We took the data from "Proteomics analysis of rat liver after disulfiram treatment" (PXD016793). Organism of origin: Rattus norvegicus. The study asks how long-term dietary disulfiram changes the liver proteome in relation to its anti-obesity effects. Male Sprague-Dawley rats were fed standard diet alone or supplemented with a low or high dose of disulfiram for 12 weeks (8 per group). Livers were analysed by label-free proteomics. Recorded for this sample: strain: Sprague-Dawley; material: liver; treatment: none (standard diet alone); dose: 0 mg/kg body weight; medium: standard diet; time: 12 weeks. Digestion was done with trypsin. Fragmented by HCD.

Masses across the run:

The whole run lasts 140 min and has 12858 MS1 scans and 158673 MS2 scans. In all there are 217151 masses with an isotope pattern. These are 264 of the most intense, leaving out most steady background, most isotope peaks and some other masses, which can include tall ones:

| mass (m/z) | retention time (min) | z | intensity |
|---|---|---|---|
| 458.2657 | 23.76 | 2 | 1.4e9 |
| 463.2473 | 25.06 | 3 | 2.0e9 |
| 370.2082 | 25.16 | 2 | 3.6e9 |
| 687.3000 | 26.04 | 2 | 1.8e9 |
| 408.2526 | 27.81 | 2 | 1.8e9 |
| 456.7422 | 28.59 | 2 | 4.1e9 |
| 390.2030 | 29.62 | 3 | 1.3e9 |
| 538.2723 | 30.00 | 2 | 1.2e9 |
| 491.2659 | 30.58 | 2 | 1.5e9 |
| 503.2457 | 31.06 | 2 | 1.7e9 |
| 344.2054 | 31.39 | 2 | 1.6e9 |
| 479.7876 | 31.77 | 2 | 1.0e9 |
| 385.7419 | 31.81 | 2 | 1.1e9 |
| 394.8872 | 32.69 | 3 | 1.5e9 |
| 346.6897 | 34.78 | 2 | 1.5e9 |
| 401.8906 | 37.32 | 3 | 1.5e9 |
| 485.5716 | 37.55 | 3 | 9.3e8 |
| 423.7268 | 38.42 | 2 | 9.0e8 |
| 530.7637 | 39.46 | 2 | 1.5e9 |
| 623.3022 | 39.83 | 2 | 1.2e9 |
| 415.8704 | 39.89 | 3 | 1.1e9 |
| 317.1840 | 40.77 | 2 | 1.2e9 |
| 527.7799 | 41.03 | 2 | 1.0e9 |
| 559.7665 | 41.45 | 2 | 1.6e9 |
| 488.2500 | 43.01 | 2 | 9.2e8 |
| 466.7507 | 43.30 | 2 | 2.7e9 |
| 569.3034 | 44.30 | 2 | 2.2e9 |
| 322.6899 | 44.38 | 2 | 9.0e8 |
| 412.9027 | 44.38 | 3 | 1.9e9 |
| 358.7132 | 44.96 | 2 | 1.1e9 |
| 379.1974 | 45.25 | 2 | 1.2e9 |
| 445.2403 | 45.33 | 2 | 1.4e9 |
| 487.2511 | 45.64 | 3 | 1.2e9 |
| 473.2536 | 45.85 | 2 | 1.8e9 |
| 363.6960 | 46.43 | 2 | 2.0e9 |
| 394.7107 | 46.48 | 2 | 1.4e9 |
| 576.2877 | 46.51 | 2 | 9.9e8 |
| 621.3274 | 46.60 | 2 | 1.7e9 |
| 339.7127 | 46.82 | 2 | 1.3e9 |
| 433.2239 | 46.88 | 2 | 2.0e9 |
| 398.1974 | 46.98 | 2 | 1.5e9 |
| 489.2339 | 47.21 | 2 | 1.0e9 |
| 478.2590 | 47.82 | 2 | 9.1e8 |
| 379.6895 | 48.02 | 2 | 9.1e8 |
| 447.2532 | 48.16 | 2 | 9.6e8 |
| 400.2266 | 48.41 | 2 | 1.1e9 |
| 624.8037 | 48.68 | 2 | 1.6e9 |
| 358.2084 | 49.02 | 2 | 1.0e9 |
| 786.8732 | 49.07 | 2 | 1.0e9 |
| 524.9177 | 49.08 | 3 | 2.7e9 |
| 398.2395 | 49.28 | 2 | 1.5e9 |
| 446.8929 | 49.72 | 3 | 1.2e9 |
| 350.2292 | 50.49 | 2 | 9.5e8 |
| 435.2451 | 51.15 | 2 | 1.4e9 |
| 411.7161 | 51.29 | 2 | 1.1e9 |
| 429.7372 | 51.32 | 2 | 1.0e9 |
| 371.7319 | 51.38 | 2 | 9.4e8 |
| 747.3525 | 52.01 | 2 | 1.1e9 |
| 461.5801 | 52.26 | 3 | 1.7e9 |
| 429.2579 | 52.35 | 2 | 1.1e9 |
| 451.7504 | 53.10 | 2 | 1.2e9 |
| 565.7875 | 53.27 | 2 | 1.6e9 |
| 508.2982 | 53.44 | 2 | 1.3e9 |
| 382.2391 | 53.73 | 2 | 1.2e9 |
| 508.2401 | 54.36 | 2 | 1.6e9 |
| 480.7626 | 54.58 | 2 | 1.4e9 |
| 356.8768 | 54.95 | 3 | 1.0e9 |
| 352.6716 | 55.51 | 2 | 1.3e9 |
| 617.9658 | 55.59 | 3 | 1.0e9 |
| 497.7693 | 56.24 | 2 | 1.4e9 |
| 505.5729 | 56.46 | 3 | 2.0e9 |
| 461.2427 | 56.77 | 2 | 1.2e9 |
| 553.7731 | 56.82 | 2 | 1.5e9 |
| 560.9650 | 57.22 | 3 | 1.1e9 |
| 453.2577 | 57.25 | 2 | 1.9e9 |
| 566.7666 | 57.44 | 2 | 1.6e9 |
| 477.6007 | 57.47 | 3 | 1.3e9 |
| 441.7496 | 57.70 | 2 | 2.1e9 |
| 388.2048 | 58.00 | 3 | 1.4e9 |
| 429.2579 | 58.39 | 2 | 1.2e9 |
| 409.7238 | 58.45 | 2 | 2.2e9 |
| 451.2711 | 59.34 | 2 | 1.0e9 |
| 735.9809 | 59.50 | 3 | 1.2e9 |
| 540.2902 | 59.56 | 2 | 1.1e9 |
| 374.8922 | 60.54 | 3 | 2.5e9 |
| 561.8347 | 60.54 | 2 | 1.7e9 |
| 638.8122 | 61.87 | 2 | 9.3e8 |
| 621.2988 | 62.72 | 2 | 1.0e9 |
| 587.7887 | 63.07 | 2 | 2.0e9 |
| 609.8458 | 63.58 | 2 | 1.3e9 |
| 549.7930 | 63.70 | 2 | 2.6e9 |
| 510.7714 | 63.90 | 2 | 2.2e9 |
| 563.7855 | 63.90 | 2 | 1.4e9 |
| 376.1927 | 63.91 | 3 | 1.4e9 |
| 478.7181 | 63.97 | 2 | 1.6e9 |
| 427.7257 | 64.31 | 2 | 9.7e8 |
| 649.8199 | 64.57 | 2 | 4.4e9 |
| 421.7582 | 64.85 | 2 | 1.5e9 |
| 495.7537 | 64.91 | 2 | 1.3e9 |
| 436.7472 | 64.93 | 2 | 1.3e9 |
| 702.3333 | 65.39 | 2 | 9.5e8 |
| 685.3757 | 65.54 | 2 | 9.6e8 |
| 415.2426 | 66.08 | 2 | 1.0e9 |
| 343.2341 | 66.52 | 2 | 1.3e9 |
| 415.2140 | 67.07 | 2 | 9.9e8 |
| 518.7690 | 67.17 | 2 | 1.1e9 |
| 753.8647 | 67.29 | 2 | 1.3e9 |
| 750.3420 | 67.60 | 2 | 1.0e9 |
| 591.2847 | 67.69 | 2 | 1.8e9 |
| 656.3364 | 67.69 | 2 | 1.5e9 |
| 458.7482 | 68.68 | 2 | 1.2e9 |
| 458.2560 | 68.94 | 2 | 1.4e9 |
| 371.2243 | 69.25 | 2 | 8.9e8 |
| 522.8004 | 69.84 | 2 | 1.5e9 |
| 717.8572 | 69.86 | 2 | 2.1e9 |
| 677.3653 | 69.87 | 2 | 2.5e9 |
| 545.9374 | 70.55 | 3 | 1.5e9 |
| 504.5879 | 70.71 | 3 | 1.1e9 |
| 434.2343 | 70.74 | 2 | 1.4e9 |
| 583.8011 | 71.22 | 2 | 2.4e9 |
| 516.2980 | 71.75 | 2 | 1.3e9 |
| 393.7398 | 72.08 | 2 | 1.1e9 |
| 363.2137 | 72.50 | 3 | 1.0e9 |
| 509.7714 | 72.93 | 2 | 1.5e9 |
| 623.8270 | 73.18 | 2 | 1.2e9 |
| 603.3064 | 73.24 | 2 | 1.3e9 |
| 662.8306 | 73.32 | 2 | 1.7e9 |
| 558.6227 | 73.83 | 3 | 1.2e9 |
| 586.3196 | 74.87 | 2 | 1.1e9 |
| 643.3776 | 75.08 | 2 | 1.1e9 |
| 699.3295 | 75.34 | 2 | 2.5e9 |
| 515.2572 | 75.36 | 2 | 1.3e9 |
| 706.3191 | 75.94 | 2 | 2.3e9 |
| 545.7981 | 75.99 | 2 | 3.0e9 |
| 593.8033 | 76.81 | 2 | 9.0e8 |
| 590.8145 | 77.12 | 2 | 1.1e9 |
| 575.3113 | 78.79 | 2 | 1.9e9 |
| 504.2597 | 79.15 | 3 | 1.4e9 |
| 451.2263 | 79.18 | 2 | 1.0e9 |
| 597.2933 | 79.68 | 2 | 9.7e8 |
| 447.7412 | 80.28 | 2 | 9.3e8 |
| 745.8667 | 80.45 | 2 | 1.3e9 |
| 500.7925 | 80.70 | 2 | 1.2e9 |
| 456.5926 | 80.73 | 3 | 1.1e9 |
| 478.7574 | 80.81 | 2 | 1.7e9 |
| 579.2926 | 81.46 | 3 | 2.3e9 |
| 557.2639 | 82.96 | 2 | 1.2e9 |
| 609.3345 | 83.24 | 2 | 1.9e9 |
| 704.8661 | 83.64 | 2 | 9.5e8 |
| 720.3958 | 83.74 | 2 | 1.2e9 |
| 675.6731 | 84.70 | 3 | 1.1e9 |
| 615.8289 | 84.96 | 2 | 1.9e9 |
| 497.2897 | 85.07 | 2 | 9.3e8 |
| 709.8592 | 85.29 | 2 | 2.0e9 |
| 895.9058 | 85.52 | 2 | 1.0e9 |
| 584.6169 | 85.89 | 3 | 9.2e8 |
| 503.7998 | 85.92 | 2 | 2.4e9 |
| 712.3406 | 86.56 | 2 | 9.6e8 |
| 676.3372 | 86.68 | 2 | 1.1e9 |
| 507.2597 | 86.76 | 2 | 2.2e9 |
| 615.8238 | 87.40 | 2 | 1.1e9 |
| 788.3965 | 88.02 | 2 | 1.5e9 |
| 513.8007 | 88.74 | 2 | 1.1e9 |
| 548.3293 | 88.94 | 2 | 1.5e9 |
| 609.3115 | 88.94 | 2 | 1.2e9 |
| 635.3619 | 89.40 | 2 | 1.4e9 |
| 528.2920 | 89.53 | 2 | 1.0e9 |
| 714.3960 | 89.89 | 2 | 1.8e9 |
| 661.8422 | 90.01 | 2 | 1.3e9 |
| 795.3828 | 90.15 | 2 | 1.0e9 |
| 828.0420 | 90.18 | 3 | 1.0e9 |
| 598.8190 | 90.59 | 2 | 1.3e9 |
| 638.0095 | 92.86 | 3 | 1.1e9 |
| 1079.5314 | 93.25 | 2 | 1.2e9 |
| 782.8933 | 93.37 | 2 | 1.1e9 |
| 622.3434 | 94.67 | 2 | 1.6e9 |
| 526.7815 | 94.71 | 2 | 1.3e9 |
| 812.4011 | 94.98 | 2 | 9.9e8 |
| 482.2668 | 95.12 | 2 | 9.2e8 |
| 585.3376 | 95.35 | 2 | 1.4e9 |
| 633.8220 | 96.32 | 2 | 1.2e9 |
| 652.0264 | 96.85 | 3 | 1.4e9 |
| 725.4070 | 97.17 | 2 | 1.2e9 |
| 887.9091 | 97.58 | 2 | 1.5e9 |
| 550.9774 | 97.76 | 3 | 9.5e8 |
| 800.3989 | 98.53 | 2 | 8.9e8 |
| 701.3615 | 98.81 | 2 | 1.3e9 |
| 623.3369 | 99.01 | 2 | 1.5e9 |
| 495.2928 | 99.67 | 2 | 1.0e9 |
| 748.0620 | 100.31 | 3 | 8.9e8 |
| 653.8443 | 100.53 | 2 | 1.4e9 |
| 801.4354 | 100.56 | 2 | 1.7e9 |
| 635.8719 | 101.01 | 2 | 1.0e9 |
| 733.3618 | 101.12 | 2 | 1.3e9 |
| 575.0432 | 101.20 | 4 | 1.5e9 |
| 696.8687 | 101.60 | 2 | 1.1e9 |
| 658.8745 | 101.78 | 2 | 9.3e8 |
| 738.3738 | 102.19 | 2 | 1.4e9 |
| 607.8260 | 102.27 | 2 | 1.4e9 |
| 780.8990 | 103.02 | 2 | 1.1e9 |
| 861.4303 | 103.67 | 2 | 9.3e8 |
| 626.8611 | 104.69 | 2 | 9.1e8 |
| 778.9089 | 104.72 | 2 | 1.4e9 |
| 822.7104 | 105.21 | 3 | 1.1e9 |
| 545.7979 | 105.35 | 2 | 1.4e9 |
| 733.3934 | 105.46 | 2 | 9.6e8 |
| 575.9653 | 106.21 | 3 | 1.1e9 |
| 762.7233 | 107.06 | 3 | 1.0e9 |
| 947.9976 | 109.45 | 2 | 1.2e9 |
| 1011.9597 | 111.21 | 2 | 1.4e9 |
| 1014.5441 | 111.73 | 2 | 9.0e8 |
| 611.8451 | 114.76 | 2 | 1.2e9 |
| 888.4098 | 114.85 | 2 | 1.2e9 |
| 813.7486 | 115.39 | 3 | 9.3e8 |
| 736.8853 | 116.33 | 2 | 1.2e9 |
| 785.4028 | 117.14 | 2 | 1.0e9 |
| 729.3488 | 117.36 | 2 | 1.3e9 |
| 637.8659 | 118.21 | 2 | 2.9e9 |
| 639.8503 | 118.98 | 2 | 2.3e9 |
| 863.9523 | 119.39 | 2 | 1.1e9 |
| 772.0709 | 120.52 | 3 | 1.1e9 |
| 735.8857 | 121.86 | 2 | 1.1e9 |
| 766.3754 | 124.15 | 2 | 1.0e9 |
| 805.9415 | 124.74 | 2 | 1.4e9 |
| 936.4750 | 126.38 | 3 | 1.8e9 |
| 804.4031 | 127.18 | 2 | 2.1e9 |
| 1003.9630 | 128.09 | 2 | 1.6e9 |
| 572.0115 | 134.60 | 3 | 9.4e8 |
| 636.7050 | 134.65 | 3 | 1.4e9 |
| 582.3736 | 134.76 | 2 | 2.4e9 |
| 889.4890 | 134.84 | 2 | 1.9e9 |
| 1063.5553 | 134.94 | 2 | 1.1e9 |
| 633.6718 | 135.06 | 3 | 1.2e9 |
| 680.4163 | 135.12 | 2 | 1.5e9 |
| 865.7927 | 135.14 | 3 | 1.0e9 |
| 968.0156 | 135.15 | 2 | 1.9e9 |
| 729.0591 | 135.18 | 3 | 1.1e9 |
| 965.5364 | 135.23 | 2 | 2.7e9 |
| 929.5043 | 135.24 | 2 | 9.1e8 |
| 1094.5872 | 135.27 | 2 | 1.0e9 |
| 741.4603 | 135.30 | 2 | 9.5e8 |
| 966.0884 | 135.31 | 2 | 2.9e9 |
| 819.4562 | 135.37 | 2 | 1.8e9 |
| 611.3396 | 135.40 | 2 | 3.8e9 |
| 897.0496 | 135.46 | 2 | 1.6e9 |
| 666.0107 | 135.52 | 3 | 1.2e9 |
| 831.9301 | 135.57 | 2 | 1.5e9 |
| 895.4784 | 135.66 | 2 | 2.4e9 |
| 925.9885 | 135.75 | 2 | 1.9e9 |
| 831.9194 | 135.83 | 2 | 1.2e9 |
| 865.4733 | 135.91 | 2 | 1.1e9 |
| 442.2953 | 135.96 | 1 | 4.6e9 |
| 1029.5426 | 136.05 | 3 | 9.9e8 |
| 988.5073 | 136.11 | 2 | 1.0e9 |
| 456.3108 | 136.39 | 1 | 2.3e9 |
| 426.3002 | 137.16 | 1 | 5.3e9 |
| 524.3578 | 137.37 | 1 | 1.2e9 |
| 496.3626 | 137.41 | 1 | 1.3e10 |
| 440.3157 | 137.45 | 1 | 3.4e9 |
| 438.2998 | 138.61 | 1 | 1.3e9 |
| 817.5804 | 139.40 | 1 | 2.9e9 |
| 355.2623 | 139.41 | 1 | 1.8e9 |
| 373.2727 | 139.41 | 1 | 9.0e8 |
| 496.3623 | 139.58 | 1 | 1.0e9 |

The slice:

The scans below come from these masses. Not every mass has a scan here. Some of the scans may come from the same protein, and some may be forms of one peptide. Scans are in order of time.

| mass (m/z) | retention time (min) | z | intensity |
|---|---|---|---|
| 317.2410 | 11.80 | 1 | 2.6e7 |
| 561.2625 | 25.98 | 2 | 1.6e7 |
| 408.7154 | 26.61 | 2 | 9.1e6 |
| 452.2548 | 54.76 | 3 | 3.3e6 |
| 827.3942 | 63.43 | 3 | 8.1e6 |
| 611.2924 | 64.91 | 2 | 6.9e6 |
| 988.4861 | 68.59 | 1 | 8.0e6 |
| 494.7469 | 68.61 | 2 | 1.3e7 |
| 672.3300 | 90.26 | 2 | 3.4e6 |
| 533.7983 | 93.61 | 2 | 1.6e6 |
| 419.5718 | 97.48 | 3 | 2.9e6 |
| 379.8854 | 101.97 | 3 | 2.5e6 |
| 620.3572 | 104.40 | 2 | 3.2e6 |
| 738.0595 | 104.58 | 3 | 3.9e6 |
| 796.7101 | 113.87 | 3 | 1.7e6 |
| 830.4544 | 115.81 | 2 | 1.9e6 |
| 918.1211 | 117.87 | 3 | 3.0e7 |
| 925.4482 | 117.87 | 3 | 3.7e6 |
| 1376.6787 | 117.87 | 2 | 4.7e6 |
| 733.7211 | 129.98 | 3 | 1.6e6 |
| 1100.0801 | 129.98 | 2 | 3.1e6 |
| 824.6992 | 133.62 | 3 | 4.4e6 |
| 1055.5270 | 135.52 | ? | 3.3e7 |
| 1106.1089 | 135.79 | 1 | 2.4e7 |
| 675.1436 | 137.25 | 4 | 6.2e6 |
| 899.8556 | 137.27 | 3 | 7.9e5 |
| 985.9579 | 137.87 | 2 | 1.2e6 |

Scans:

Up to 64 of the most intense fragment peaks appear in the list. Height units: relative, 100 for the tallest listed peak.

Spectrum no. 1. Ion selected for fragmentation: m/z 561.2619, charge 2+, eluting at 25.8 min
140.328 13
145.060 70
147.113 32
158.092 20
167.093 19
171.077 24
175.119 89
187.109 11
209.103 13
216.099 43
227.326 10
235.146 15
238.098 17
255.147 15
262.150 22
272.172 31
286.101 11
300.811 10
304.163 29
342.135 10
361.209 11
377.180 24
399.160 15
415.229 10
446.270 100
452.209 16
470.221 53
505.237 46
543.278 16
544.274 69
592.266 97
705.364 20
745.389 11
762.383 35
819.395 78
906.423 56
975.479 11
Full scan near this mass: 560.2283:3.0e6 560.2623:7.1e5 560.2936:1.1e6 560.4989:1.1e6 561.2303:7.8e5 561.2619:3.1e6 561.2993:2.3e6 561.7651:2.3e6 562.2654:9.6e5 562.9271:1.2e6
First choice: SGASGGLSGGESR
Match confidence: secure
Fragment matches: {"175.119": "y1", "262.150": "y2", "505.237": "y5", "592.266": "y6", "705.364": "y7", "762.383": "y8", "819.395": "y9", "906.423": "y10", "145.060": "b2", "216.099": "b3", "158.092": "y1-NH3", "342.135": "b5-H2O", "399.160": "b6-H2O"}

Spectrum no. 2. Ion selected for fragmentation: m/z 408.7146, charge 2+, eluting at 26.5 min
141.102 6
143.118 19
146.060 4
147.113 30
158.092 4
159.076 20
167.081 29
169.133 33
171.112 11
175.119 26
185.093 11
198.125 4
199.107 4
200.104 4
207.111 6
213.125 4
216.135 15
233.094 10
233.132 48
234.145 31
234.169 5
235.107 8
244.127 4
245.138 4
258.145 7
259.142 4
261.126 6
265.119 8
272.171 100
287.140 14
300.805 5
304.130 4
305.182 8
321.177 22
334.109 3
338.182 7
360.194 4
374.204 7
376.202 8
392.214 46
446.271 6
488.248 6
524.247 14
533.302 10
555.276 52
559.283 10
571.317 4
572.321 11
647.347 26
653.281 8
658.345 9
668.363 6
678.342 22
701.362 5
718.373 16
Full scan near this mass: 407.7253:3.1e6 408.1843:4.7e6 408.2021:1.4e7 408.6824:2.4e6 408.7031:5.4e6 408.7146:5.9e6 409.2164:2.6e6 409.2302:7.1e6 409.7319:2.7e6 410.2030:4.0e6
First choice: SAVATDPR
Match confidence: probable
Fragment matches: {"175.119": "y1", "272.171": "y2", "488.248": "y4", "559.283": "y5", "658.345": "y6", "159.076": "b2", "258.145": "b3", "158.092": "y1-NH3"}

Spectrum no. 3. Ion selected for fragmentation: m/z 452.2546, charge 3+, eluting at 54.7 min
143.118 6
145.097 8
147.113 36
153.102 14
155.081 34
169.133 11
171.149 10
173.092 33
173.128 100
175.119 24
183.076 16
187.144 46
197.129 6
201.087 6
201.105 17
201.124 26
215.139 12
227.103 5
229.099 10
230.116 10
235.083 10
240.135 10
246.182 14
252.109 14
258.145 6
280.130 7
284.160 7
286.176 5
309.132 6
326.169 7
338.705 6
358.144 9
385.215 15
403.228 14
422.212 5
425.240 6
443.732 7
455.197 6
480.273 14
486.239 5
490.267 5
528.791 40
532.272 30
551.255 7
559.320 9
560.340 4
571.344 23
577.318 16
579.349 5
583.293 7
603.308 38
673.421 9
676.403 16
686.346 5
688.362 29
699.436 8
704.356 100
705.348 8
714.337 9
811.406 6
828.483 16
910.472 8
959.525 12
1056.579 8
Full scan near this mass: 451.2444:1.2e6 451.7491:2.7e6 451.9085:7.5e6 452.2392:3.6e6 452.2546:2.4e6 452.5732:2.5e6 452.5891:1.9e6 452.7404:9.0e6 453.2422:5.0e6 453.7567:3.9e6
First choice: NHGLEKPVSFVK
Match confidence: probable
Fragment matches: {"147.113": "y1", "246.182": "y2", "197.129": "y3²⁺", "579.349": "y5", "676.403": "y6", "338.705": "y6²⁺", "252.109": "b2", "309.132": "b3", "422.212": "b4", "551.255": "b5", "235.083": "b2-NH3"}
Looks chimeric with: EAPPMEKPEVVK, 3+, precursor 451.91. Ions: b2 201.087, y5 571.344, y6 699.436, y7 828.483, y8 959.525, y9 1056.579

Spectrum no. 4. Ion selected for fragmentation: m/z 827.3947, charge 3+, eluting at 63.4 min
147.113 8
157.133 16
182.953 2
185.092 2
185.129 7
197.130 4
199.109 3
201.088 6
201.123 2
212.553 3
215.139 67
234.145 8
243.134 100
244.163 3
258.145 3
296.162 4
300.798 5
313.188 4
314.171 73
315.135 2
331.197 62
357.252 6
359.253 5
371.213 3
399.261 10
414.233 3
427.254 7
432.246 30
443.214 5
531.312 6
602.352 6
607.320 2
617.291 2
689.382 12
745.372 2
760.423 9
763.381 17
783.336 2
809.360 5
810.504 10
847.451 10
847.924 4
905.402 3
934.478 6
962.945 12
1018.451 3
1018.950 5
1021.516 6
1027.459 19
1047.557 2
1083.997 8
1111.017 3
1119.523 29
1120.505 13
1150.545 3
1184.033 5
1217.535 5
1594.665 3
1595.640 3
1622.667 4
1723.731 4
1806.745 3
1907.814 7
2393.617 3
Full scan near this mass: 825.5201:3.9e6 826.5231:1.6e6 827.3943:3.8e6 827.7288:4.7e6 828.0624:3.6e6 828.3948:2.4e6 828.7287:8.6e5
First choice: LEAIEDDSARETESSSASAVTPSK
Match confidence: secure
Fragment matches: {"147.113": "y1", "234.145": "y2", "331.197": "y3", "432.246": "y4", "531.312": "y5", "602.352": "y6", "689.382": "y7", "760.423": "y8", "847.451": "y9", "934.478": "y10", "1021.516": "y11", "962.945": "y19²⁺", "1027.459": "y20²⁺", "1083.997": "y21²⁺", "1119.523": "y22²⁺", "1184.033": "y23²⁺", "243.134": "b2", "314.171": "b3", "427.254": "b4", "313.188": "y3-H2O", "414.233": "y4-H2O", "1018.451": "y20-H2O²⁺", "1018.950": "y20-NH3²⁺", "1111.017": "y22-NH3²⁺", "296.162": "b3-H2O", "215.139": "a2", "399.261": "a4", "157.133": "int. AI-CO", "185.092": "int. PS", "185.129": "int. AI", "199.109": "int. TP", "201.088": "int. EA", "201.123": "int. VT", "258.145": "int. SAV", "443.214": "int. EAIE"}

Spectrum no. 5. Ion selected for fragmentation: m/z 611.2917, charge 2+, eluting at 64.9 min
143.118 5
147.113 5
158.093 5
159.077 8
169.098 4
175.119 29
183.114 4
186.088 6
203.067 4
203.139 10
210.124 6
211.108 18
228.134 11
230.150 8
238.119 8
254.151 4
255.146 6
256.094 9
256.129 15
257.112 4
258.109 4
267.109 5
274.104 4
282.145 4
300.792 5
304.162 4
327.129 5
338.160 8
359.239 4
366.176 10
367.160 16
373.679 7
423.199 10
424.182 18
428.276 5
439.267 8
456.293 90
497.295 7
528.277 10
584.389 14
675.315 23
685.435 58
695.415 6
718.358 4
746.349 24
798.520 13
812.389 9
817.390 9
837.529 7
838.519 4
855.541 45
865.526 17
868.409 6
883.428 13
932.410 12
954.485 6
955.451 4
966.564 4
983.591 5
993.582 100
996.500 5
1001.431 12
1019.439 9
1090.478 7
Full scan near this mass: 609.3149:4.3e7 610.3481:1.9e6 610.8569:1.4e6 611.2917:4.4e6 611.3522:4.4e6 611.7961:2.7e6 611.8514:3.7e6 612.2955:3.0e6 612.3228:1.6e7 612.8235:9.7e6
First choice: REELM(ox)AADSAL
Match confidence: secure
Fragment matches: {"203.139": "y2", "528.277": "b4", "675.315": "b5", "338.160": "b5²⁺", "746.349": "b6", "373.679": "b6²⁺", "817.390": "b7", "932.410": "b8", "1019.439": "b9", "1090.478": "b10", "955.451": "b9-CH4SO", "1001.431": "b9-H2O", "718.358": "a6"}

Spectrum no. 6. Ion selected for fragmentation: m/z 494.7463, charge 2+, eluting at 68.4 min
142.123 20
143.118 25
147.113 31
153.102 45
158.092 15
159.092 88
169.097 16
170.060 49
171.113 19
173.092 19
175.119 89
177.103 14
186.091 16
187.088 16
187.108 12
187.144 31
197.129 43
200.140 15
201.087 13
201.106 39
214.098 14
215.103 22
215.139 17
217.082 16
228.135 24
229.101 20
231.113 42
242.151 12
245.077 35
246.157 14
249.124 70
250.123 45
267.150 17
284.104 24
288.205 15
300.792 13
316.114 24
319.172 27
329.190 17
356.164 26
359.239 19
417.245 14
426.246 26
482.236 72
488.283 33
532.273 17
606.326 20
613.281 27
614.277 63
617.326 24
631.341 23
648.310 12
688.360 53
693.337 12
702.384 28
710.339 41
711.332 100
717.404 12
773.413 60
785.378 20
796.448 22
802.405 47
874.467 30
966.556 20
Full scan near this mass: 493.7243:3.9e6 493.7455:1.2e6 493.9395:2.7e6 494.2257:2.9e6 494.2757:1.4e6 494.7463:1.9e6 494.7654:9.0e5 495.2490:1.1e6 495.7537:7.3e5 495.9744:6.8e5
First choice: WNAEELAR
Match confidence: secure
Fragment matches: {"175.119": "y1", "246.157": "y2", "359.239": "y3", "488.283": "y4", "617.326": "y5", "688.360": "y6", "802.405": "y7", "158.092": "y1-NH3", "785.378": "y7-NH3", "284.104": "b2-NH3", "159.092": "immonium W"}
Looks chimeric with: LTAAVDELR, 2+, precursor 494.28. Ions: b2 215.139, y2 288.205, y3 417.245, y4 532.273, y5 631.341, y7 773.413, y8 874.467

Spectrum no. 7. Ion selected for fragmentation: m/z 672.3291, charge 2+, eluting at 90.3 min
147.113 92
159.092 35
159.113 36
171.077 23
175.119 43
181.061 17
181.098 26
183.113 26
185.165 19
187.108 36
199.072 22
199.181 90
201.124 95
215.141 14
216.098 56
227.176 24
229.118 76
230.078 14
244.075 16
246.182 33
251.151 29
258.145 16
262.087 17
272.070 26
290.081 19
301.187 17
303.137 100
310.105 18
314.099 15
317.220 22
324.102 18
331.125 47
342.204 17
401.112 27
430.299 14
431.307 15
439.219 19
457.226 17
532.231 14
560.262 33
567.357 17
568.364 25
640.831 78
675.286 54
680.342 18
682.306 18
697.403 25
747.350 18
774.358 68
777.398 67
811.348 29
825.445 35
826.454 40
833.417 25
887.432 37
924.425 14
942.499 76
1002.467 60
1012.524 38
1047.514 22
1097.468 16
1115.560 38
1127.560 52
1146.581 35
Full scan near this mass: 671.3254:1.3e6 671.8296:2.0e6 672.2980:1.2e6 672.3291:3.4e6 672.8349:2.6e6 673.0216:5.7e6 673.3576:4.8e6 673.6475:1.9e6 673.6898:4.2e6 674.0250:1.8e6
First choice: EVLDLVDQC(cam)PR
Match confidence: probable
Fragment matches: {"175.119": "y1", "560.262": "y4", "675.286": "y5", "774.358": "y6", "887.432": "y7", "1002.467": "y8", "1115.560": "y9", "229.118": "b2", "342.204": "b3", "457.226": "b4", "439.219": "b4-H2O", "201.124": "a2"}

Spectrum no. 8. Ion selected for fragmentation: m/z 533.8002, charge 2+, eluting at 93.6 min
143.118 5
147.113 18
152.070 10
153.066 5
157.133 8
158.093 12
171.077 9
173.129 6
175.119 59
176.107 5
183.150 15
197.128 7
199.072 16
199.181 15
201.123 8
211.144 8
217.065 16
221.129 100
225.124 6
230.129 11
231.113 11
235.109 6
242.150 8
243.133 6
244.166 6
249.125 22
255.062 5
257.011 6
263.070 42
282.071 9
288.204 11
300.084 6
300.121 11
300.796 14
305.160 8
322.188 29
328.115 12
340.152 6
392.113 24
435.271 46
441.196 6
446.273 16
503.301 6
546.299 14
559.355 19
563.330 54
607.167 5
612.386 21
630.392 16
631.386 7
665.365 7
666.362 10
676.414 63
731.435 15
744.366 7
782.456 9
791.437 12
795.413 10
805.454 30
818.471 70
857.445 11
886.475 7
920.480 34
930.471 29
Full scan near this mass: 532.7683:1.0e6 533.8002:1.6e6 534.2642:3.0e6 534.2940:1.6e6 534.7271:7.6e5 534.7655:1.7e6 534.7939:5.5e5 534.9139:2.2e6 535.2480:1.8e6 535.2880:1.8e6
First choice: TFSTALSALR
Match confidence: secure
Fragment matches: {"175.119": "y1", "288.204": "y2", "446.273": "y4", "559.355": "y5", "630.392": "y6", "731.435": "y7", "818.471": "y8", "249.125": "b2", "158.093": "y1-NH3", "612.386": "y6-H2O", "231.113": "b2-H2O", "221.129": "a2"}
Looks chimeric with: M(ox)DELQLFR, 2+, precursor 534.26. Ions: b2 263.070, y2 322.188, b3 392.113, y3 435.271, y4 563.330, y5 676.414, y6 805.454, y7 920.480

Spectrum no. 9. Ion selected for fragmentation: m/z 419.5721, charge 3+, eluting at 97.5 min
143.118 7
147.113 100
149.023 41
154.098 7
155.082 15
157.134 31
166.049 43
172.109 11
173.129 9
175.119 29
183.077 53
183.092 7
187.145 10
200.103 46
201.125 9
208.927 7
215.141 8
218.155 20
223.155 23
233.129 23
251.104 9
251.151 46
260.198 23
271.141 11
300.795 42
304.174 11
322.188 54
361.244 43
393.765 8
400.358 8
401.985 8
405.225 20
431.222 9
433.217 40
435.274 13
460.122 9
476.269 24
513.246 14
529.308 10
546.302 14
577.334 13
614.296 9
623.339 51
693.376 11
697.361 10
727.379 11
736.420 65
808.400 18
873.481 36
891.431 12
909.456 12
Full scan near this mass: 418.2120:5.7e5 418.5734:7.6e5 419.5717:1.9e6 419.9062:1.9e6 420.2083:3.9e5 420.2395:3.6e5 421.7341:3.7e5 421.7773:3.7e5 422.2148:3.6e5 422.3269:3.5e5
First choice: AQALHLFDTLK
Match confidence: secure
Fragment matches: {"147.113": "y1", "260.198": "y2", "361.244": "y3", "476.269": "y4", "623.339": "y5", "736.420": "y6", "873.481": "y7", "529.308": "y9²⁺", "200.103": "b2", "271.141": "b3", "183.077": "b2-NH3", "172.109": "a2", "187.145": "int. TL-CO", "215.141": "int. TL", "223.155": "int. LH-CO", "251.151": "int. LH", "322.188": "int. ALH", "435.274": "int. ALHL", "513.246": "int. HLFD"}

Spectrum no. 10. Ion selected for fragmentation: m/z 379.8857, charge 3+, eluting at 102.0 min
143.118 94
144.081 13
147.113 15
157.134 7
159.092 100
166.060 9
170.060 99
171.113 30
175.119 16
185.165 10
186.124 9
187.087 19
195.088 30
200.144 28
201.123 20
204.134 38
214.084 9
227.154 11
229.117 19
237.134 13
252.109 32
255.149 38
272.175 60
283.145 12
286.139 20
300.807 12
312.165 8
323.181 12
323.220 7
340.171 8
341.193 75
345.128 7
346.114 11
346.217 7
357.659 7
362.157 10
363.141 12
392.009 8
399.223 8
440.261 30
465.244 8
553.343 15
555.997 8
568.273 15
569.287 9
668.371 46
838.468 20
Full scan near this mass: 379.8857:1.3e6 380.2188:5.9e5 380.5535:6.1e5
First choice: not identified

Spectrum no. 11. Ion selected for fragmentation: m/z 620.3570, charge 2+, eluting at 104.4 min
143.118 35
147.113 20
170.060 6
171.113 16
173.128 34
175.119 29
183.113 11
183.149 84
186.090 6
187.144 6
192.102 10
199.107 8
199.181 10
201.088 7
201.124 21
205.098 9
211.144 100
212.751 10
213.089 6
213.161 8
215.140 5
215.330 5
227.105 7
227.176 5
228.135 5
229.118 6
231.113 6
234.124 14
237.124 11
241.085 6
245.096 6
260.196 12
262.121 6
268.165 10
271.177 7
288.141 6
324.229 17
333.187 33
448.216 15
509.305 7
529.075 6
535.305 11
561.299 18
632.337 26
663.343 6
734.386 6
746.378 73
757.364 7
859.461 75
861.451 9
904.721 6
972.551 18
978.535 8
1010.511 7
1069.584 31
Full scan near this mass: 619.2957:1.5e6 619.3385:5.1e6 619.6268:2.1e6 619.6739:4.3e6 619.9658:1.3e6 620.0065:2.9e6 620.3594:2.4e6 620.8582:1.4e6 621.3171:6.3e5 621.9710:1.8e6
First choice: AVPLINAIDTGR
Match confidence: secure
Fragment matches: {"175.119": "y1", "333.187": "y3", "448.216": "y4", "561.299": "y5", "632.337": "y6", "746.378": "y7", "859.461": "y8", "972.551": "y9", "1069.584": "y10", "535.305": "y10²⁺", "171.113": "b2", "268.165": "b3", "143.118": "a2", "183.149": "int. PL-CO", "199.181": "int. LI-CO", "201.124": "int. ID-CO", "211.144": "int. PL", "227.176": "int. LI", "228.135": "int. IN", "229.118": "int. ID", "324.229": "int. PLI", "509.305": "int. PLINA"}

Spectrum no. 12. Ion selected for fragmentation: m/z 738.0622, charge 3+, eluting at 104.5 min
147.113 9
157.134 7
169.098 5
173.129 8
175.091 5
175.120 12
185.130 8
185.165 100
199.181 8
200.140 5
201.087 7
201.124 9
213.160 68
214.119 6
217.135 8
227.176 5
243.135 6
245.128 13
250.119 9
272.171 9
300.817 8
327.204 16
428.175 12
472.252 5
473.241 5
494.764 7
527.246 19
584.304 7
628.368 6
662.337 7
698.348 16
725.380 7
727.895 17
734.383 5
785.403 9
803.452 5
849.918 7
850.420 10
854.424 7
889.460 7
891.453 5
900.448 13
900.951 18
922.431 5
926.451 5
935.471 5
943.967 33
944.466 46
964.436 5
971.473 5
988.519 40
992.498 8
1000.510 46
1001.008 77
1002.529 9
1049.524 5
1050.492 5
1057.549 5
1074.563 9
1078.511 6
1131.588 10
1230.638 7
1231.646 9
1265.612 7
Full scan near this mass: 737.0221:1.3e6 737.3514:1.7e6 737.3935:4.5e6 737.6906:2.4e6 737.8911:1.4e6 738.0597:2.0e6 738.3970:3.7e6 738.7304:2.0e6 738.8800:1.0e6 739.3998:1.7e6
First choice: VILSTEDSYIATQYSLRPR
Match confidence: probable
Fragment matches: {"175.120": "y1", "272.171": "y2", "727.895": "y12²⁺", "785.403": "y13²⁺", "849.918": "y14²⁺", "900.448": "y15²⁺", "943.967": "y16²⁺", "1000.510": "y17²⁺", "213.160": "b2", "1074.563": "y9-NH3", "891.453": "y15-H2O²⁺", "185.165": "a2", "850.420": "y14²⁺+i", "900.951": "y15²⁺+i", "944.466": "y16²⁺+i", "1001.008": "y17²⁺+i"}

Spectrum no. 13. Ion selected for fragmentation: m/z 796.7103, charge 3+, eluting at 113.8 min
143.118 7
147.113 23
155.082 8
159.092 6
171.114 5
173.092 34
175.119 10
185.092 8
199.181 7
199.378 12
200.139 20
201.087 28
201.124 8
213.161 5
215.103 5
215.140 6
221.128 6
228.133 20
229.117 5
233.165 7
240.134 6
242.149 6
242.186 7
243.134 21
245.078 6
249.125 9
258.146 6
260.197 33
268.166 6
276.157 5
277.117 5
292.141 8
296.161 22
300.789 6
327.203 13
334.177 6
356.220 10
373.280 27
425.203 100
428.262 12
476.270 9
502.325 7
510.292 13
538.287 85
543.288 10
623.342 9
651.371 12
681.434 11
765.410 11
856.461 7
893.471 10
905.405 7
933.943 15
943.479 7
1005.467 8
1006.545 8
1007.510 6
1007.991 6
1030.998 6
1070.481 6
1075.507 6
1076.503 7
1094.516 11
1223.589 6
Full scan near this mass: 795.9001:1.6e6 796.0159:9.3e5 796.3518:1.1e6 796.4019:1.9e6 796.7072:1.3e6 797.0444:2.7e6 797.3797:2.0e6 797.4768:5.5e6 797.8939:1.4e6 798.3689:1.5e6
First choice: AESSFSEEEEEKLQAAFSLEK
Match confidence: probable
Fragment matches: {"147.113": "y1", "276.157": "y2", "476.270": "y4", "623.342": "y5", "765.410": "y7", "893.471": "y8", "1006.545": "y9", "933.943": "y16²⁺", "1094.516": "y19²⁺", "201.087": "b2", "258.146": "y2-H2O", "173.092": "a2"}

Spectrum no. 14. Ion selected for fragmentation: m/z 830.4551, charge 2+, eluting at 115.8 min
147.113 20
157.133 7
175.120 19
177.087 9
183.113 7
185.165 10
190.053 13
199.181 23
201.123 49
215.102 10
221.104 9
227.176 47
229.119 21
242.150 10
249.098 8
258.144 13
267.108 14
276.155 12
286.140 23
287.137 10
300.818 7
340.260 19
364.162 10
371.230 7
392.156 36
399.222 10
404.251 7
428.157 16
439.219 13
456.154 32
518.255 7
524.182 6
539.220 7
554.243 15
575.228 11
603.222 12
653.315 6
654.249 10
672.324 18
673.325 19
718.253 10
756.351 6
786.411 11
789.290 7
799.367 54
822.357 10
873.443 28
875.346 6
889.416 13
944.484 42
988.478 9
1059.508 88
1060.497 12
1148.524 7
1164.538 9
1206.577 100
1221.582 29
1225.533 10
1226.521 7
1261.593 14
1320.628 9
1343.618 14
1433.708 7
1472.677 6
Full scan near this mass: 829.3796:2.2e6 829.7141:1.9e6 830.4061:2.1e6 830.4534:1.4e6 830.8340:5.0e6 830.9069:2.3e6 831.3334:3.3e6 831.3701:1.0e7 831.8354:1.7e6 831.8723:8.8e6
First choice: LLLVGGC(cam)ETAELGISK
Match confidence: probable
Fragment matches: {"147.113": "y1", "404.251": "y4", "1164.538": "y11", "1221.582": "y12", "1320.628": "y13", "1433.708": "y14", "227.176": "b2", "340.260": "b3", "199.181": "a2"}

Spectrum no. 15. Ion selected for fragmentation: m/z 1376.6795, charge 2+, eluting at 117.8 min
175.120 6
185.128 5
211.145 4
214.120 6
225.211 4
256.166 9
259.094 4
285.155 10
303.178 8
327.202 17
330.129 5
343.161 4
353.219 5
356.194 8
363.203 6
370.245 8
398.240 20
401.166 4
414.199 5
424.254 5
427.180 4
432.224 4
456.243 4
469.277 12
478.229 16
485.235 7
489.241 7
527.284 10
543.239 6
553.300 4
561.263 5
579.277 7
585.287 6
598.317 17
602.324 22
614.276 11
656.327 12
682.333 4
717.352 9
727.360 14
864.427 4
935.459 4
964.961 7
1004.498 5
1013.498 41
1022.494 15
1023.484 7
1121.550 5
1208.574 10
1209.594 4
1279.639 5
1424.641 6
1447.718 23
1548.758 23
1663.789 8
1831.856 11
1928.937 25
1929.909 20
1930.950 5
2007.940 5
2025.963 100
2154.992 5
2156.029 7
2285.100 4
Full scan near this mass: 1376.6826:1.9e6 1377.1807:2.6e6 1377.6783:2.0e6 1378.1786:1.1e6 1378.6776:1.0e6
First choice: ALAAAAEEPPPADTPAASVSAFDLGEQR
Match confidence: secure
Fragment matches: {"175.120": "y1", "303.178": "y2", "432.224": "y3", "489.241": "y4", "602.324": "y5", "717.352": "y6", "864.427": "y7", "935.459": "y8", "1022.494": "y9", "1121.550": "y10", "1208.574": "y11", "1279.639": "y12", "1447.718": "y14", "1548.758": "y15", "1663.789": "y16", "1831.856": "y18", "1928.937": "y19", "964.961": "y19²⁺", "2025.963": "y20", "1013.498": "y20²⁺", "2154.992": "y21", "185.128": "b2", "256.166": "b3", "327.202": "b4", "398.240": "b5", "469.277": "b6", "598.317": "b7", "727.360": "b8", "585.287": "y5-NH3", "1004.498": "y9-H2O", "2007.940": "y20-H2O", "370.245": "a5", "214.120": "int. AAA", "259.094": "int. EE", "285.155": "int. AAAA", "330.129": "int. AEE", "343.161": "int. AAAE", "363.203": "int. PPPA", "401.166": "int. AAEE", "427.180": "int. AEEP", "478.229": "int. PPPAD", "579.277": "int. PPPADT"}

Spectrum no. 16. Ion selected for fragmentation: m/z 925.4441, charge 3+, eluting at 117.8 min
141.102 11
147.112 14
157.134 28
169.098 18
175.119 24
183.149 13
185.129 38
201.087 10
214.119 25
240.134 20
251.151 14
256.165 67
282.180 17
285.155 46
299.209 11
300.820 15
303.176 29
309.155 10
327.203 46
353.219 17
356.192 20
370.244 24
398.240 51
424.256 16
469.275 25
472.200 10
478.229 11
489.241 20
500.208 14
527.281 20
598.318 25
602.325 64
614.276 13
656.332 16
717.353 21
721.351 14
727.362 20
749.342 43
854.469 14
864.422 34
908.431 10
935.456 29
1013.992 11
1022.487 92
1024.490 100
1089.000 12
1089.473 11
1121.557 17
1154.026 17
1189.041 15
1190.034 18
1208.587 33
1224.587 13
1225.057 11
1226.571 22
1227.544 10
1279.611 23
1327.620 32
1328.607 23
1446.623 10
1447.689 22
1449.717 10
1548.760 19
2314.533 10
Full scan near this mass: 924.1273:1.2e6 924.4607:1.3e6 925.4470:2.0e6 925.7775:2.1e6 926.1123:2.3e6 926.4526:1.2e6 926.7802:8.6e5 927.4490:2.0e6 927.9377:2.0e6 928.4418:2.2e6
Relative to scan 15, the neutral mass is about 21.97 Da heavier. Recurring here: that scan's y6, y7, y8, y9, y10, y11, y12 and y15. Moved by the same mass, divided by the ion's charge: that scan's y20²⁺ to 1024.490.
First choice: ALAAAAEEPPPADTPAASVSAFDLGEQR with a sodium ion in place of a proton (+21.982 Da) (unlocalised)
Match confidence: probable
Fragment matches: {"175.119": "y1", "303.176": "y2", "489.241": "y4", "602.325": "y5", "717.353": "y6", "864.422": "y7", "935.456": "y8", "1022.487": "y9", "1121.557": "y10", "1208.587": "y11", "1279.611": "y12", "1548.760": "y15", "1024.490": "y20²⁺", "1089.000": "y21²⁺", "1189.041": "y23²⁺", "185.129": "b2", "256.165": "b3", "327.203": "b4", "398.240": "b5", "469.275": "b6", "598.318": "b7", "727.362": "b8", "1226.571": "b13", "1327.620": "b14", "157.134": "a2", "299.209": "a4", "370.244": "a5", "141.102": "int. PA-CO", "169.098": "int. PA", "201.087": "int. AE", "214.119": "int. AAA", "240.134": "int. PAA", "285.155": "int. AAAA", "500.208": "int. PPPAD(na)"}

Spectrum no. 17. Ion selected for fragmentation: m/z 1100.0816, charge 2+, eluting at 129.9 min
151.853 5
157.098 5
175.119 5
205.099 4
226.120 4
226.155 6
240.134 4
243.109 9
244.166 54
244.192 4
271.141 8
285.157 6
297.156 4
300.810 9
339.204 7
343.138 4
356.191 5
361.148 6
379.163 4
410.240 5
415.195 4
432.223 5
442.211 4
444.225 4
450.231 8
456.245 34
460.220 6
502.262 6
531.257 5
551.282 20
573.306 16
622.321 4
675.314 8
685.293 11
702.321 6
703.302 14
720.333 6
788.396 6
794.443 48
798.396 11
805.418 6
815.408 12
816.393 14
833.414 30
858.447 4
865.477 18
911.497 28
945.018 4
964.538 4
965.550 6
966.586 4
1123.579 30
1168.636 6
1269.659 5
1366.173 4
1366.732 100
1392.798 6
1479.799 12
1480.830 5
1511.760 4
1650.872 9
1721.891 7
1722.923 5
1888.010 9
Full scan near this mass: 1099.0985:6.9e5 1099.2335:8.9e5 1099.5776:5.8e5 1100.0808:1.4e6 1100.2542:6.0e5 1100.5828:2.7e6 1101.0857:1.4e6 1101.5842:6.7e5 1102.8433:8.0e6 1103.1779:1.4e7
First choice: FGSSVAGNIPTGFVAPQIPDPK
Match confidence: secure
Fragment matches: {"244.166": "y2", "456.245": "y4", "794.443": "y7", "865.477": "y8", "964.538": "y9", "1168.636": "y11", "1269.659": "y12", "1366.732": "y13", "1479.799": "y14", "1650.872": "y16", "1721.891": "y17", "205.099": "b2", "379.163": "b4", "720.333": "b8", "833.414": "b9", "226.155": "y2-H2O", "361.148": "b4-H2O", "460.220": "b5-H2O", "531.257": "b6-H2O", "702.321": "b8-H2O", "703.302": "b8-NH3", "815.408": "b9-H2O", "816.393": "b9-NH3", "805.418": "a9", "226.120": "int. PQ", "243.109": "int. AGN", "285.157": "int. GNI", "297.156": "int. APQ", "339.204": "int. PQI", "356.191": "int. AGNI", "410.240": "int. APQI", "502.262": "int. PTGFV", "551.282": "int. PQIPD", "573.306": "int. PTGFVA"}

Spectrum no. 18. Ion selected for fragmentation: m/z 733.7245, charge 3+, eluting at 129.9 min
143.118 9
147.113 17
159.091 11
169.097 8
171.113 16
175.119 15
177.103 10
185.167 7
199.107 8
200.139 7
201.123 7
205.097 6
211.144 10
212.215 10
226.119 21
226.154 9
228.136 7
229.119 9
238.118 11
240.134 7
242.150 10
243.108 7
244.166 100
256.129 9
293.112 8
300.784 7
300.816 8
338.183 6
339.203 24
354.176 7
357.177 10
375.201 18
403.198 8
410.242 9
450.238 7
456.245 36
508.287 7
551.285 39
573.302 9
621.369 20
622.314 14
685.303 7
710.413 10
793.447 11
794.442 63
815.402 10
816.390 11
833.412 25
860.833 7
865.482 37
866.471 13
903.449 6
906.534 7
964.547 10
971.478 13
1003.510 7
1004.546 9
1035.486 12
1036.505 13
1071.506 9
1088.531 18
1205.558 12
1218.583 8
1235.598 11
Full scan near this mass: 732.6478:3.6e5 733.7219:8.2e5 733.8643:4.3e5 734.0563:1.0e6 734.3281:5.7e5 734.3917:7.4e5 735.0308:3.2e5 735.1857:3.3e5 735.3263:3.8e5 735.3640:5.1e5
Same neutral mass as scan 17, at another charge and at about the same time. The peaks in common include that scan's b2, b9, y2, y4, y7, y8 and y9.
First choice: FGSSVAGNIPTGFVAPQIPDPK
Match confidence: probable
Fragment matches: {"147.113": "y1", "244.166": "y2", "456.245": "y4", "794.442": "y7", "865.482": "y8", "964.547": "y9", "205.097": "b2", "833.412": "b9", "1088.531": "b12", "1235.598": "b13", "226.154": "y2-H2O", "815.402": "b9-H2O", "816.390": "b9-NH3", "1071.506": "b12-NH3", "1218.583": "b13-NH3", "177.103": "a2", "143.118": "int. VA-CO", "169.097": "int. AP", "171.113": "int. VA", "199.107": "int. PT", "200.139": "int. NI-CO", "211.144": "int. IP", "226.119": "int. PQ", "228.136": "int. NI", "238.118": "int. PTG-H2O", "242.150": "int. QI", "243.108": "int. AGN", "256.129": "int. PTG", "339.203": "int. PQI", "375.201": "int. GFVA", "403.198": "int. PTGF", "410.242": "int. APQI", "551.285": "int. PQIPD", "573.302": "int. PTGFVA"}

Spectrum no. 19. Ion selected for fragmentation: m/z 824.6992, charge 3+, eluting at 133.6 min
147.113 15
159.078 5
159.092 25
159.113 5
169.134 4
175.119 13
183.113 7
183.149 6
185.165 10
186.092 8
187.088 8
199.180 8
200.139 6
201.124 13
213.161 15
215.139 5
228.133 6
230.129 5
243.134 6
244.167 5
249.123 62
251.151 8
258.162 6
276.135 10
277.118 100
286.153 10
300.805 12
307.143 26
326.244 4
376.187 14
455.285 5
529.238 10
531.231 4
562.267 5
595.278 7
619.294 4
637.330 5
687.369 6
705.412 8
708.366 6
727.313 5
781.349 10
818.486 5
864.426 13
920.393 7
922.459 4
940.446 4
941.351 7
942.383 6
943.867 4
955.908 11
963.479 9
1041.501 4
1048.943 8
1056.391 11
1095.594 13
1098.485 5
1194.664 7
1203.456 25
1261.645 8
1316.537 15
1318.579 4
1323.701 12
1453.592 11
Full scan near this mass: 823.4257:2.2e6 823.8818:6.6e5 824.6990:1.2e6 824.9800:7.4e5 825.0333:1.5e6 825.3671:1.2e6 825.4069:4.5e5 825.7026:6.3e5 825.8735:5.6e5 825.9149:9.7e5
First choice: FEVWASADLHIFDC(cam)NC(cam)SIC(cam)K
Match confidence: secure
Fragment matches: {"147.113": "y1", "307.143": "y2", "941.351": "y7", "1056.391": "y8", "1203.456": "y9", "1316.537": "y10", "1453.592": "y11", "727.313": "y11²⁺", "920.393": "y15²⁺", "955.908": "y16²⁺", "1048.943": "y17²⁺", "1098.485": "y18²⁺", "277.118": "b2", "376.187": "b3", "562.267": "b4", "249.123": "a2", "159.078": "int. AS", "183.113": "int. SI-H2O", "201.124": "int. SI", "251.151": "int. LH", "286.153": "int. VW", "159.092": "immonium W"}
Looks chimeric with: VLIEVNYLGTVSLTK, 2+, precursor 824.98. Ions: b2 213.161, b3 326.244, b4 455.285, y7 705.412, y11 1194.664

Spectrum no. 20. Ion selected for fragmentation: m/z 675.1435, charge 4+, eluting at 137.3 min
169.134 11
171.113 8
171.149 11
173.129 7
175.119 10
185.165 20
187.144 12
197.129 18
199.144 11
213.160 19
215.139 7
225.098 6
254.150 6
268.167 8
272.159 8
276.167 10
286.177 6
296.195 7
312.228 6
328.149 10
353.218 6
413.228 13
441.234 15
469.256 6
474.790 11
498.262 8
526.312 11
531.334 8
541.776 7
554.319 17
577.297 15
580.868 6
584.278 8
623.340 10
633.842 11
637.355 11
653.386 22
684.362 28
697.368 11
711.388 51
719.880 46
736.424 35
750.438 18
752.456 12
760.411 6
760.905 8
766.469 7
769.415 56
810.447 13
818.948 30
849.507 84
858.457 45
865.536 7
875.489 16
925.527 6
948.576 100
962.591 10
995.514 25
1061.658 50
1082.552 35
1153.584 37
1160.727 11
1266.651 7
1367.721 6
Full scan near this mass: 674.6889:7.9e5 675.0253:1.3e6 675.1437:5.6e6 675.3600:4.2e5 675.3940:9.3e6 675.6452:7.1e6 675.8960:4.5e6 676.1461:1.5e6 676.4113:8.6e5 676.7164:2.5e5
First choice: VPVPTELLVIVVATIASHFGQLHTR
Match confidence: probable
Fragment matches: {"175.119": "y1", "276.167": "y2", "413.228": "y3", "526.312": "y4", "711.388": "y6", "858.457": "y7", "995.514": "y8", "498.262": "y8²⁺", "1082.552": "y9", "541.776": "y9²⁺", "1153.584": "y10", "577.297": "y10²⁺", "633.842": "y11²⁺", "1367.721": "y12", "684.362": "y12²⁺", "719.880": "y13²⁺", "769.415": "y14²⁺", "818.948": "y15²⁺", "875.489": "y16²⁺", "197.129": "b2", "296.195": "b3", "623.340": "b6", "736.424": "b7", "849.507": "b8", "948.576": "b9", "1061.658": "b10", "1160.727": "b11", "760.411": "y14-H2O²⁺", "760.905": "y14-NH3²⁺", "169.134": "a2", "171.113": "int. VA", "171.149": "int. VV-CO", "185.165": "int. LV-CO", "187.144": "int. TI-CO", "199.144": "int. VV", "213.160": "int. LV", "215.139": "int. TI", "225.098": "int. SH", "254.150": "int. VAT-H2O", "268.167": "int. ATI-H2O", "272.159": "int. VAT", "286.177": "int. ATI", "312.228": "int. VIV", "328.149": "int. PTE", "441.234": "int. PTEL", "554.319": "int. PTELL", "637.355": "int. PVPTEL", "653.386": "int. PTELLV"}
Looks chimeric with: TVIQAEIDAAAELIDFFR, 3+, precursor 674.69. Ions: y3 469.256, y4 584.278, y5 697.368, y6 810.447

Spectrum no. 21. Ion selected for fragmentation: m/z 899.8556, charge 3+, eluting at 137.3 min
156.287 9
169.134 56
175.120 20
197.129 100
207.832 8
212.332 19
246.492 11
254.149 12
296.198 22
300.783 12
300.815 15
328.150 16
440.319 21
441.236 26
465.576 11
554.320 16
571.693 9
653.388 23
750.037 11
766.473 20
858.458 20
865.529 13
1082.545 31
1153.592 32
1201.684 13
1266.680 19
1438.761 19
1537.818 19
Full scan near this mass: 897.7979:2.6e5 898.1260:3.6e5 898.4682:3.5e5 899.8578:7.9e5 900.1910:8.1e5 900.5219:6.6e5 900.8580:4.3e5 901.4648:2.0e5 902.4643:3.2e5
Same neutral mass as scan 20, in a different charge state and at about the same time. The peaks in common include scan 20's b2, b3, y1, y7, y9 and y10.
First choice: VPVPTELLVIVVATIASHFGQLHTR
Match confidence: probable
Fragment matches: {"175.120": "y1", "858.458": "y7", "1082.545": "y9", "1153.592": "y10", "1266.680": "y11", "1438.761": "y13", "1537.818": "y14", "1201.684": "y22²⁺", "197.129": "b2", "296.198": "b3", "169.134": "a2", "328.150": "int. PTE", "441.236": "int. PTEL", "554.320": "int. PTELL", "653.388": "int. PTELLV"}

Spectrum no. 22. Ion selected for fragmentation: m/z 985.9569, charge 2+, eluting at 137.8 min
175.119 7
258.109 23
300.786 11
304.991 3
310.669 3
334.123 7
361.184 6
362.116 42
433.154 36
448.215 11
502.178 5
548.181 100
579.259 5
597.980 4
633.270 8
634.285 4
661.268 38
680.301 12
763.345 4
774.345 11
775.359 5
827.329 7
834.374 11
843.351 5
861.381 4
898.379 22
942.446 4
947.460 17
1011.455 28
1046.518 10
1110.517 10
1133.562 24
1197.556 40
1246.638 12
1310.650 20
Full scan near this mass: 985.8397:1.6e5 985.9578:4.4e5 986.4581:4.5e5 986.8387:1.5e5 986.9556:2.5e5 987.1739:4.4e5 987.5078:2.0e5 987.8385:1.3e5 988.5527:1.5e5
First choice: C(pyrocam)FAADIISVLAM(ox)TMSGER
Match confidence: favoured
Fragment matches: {"175.119": "y1", "361.184": "y3", "448.215": "y4", "579.259": "y5", "680.301": "y6", "827.329": "y7", "898.379": "y8", "1011.455": "y9", "1110.517": "y10", "1197.556": "y11", "1310.650": "y12", "362.116": "b3", "433.154": "b4", "548.181": "b5", "661.268": "b6", "774.345": "b7", "861.381": "b8", "763.345": "y7-CH4SO", "834.374": "y8-CH4SO", "947.460": "y9-CH4SO", "1133.562": "y11-CH4SO", "1246.638": "y12-CH4SO", "942.446": "b9-H2O", "334.123": "a3", "633.270": "a6", "258.109": "int. AAD"}

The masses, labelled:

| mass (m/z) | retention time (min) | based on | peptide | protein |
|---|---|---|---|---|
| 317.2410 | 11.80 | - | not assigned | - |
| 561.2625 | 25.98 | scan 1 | SGASGGLSGGESR | Cenpv |
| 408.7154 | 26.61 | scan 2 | SAVATDPR | Cenpv |
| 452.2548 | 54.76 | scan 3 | NHGLEKPVSFVK | Nbas |
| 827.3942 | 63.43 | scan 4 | LEAIEDDSARETESSSASAVTPSK | Usp14 |
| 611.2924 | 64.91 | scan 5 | REELM(ox)AADSAL | Slc26a1 |
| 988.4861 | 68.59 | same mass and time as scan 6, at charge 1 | WNAEELAR | Nbas |
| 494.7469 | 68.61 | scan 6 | WNAEELAR | Nbas |
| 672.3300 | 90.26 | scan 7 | EVLDLVDQC(cam)PR | Cmpk2 |
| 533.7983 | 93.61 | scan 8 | TFSTALSALR | Nbas |
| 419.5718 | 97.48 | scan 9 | AQALHLFDTLK | Nbas |
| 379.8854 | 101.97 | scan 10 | not assigned | - |
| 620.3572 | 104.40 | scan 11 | AVPLINAIDTGR | Commd10 |
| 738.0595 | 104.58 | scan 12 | VILSTEDSYIATQYSLRPR | Lbr |
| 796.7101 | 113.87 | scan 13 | AESSFSEEEEEKLQAAFSLEK | Commd10 |
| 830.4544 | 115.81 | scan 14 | LLLVGGC(cam)ETAELGISK | Nbas |
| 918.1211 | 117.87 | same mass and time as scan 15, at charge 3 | ALAAAAEEPPPADTPAASVSAFDLGEQR | Cenpv |
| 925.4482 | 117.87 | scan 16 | ALAAAAEEPPPADTPAASVSAFDLGEQR and a sodium ion in place of a proton (+21.982 Da), position not fixed by the fragments | Cenpv |
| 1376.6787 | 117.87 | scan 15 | ALAAAAEEPPPADTPAASVSAFDLGEQR | Cenpv |
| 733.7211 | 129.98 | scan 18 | FGSSVAGNIPTGFVAPQIPDPK | Slc26a1 |
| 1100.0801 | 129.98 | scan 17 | FGSSVAGNIPTGFVAPQIPDPK | Slc26a1 |
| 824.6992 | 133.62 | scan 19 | FEVWASADLHIFDC(cam)NC(cam)SIC(cam)K | Cenpv |
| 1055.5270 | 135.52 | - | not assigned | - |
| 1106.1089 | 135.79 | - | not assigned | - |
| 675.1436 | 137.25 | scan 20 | VPVPTELLVIVVATIASHFGQLHTR | Slc26a1 |
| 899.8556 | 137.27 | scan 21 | VPVPTELLVIVVATIASHFGQLHTR | Slc26a1 |
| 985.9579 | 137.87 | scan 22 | C(pyrocam)FAADIISVLAM(ox)TMSGER (uncertain) | Psmd2, if the peptide is right |

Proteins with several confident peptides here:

- Scans 1, 2, 15, 16 and 19: 4 peptides of Centromere protein V (Cenpv, D4A9A3). These scans cover residues 6-13, 18-30, 63-90 and 134-153 of its 250 residues.
- Scans 3, 6, 8, 9 and 14: 5 peptides of NBAS subunit of NRZ tethering complex (Nbas, F1M0U5). These scans cover residues 284-299, 1086-1097, 1745-1755, 2347-2354 and 2381-2390 of its 2393 residues.
- Scans 5, 17, 18, 20 and 21: 3 peptides of Sulfate anion transporter 1 (Slc26a1, P45380). These scans cover residues 294-340 and 693-703 of its 703 residues.
- Scans 11 and 13: 2 peptides of COMM domain containing 10 (Commd10, Q68FS9). These scans cover residues 18-29 and 45-65 of its 243 residues.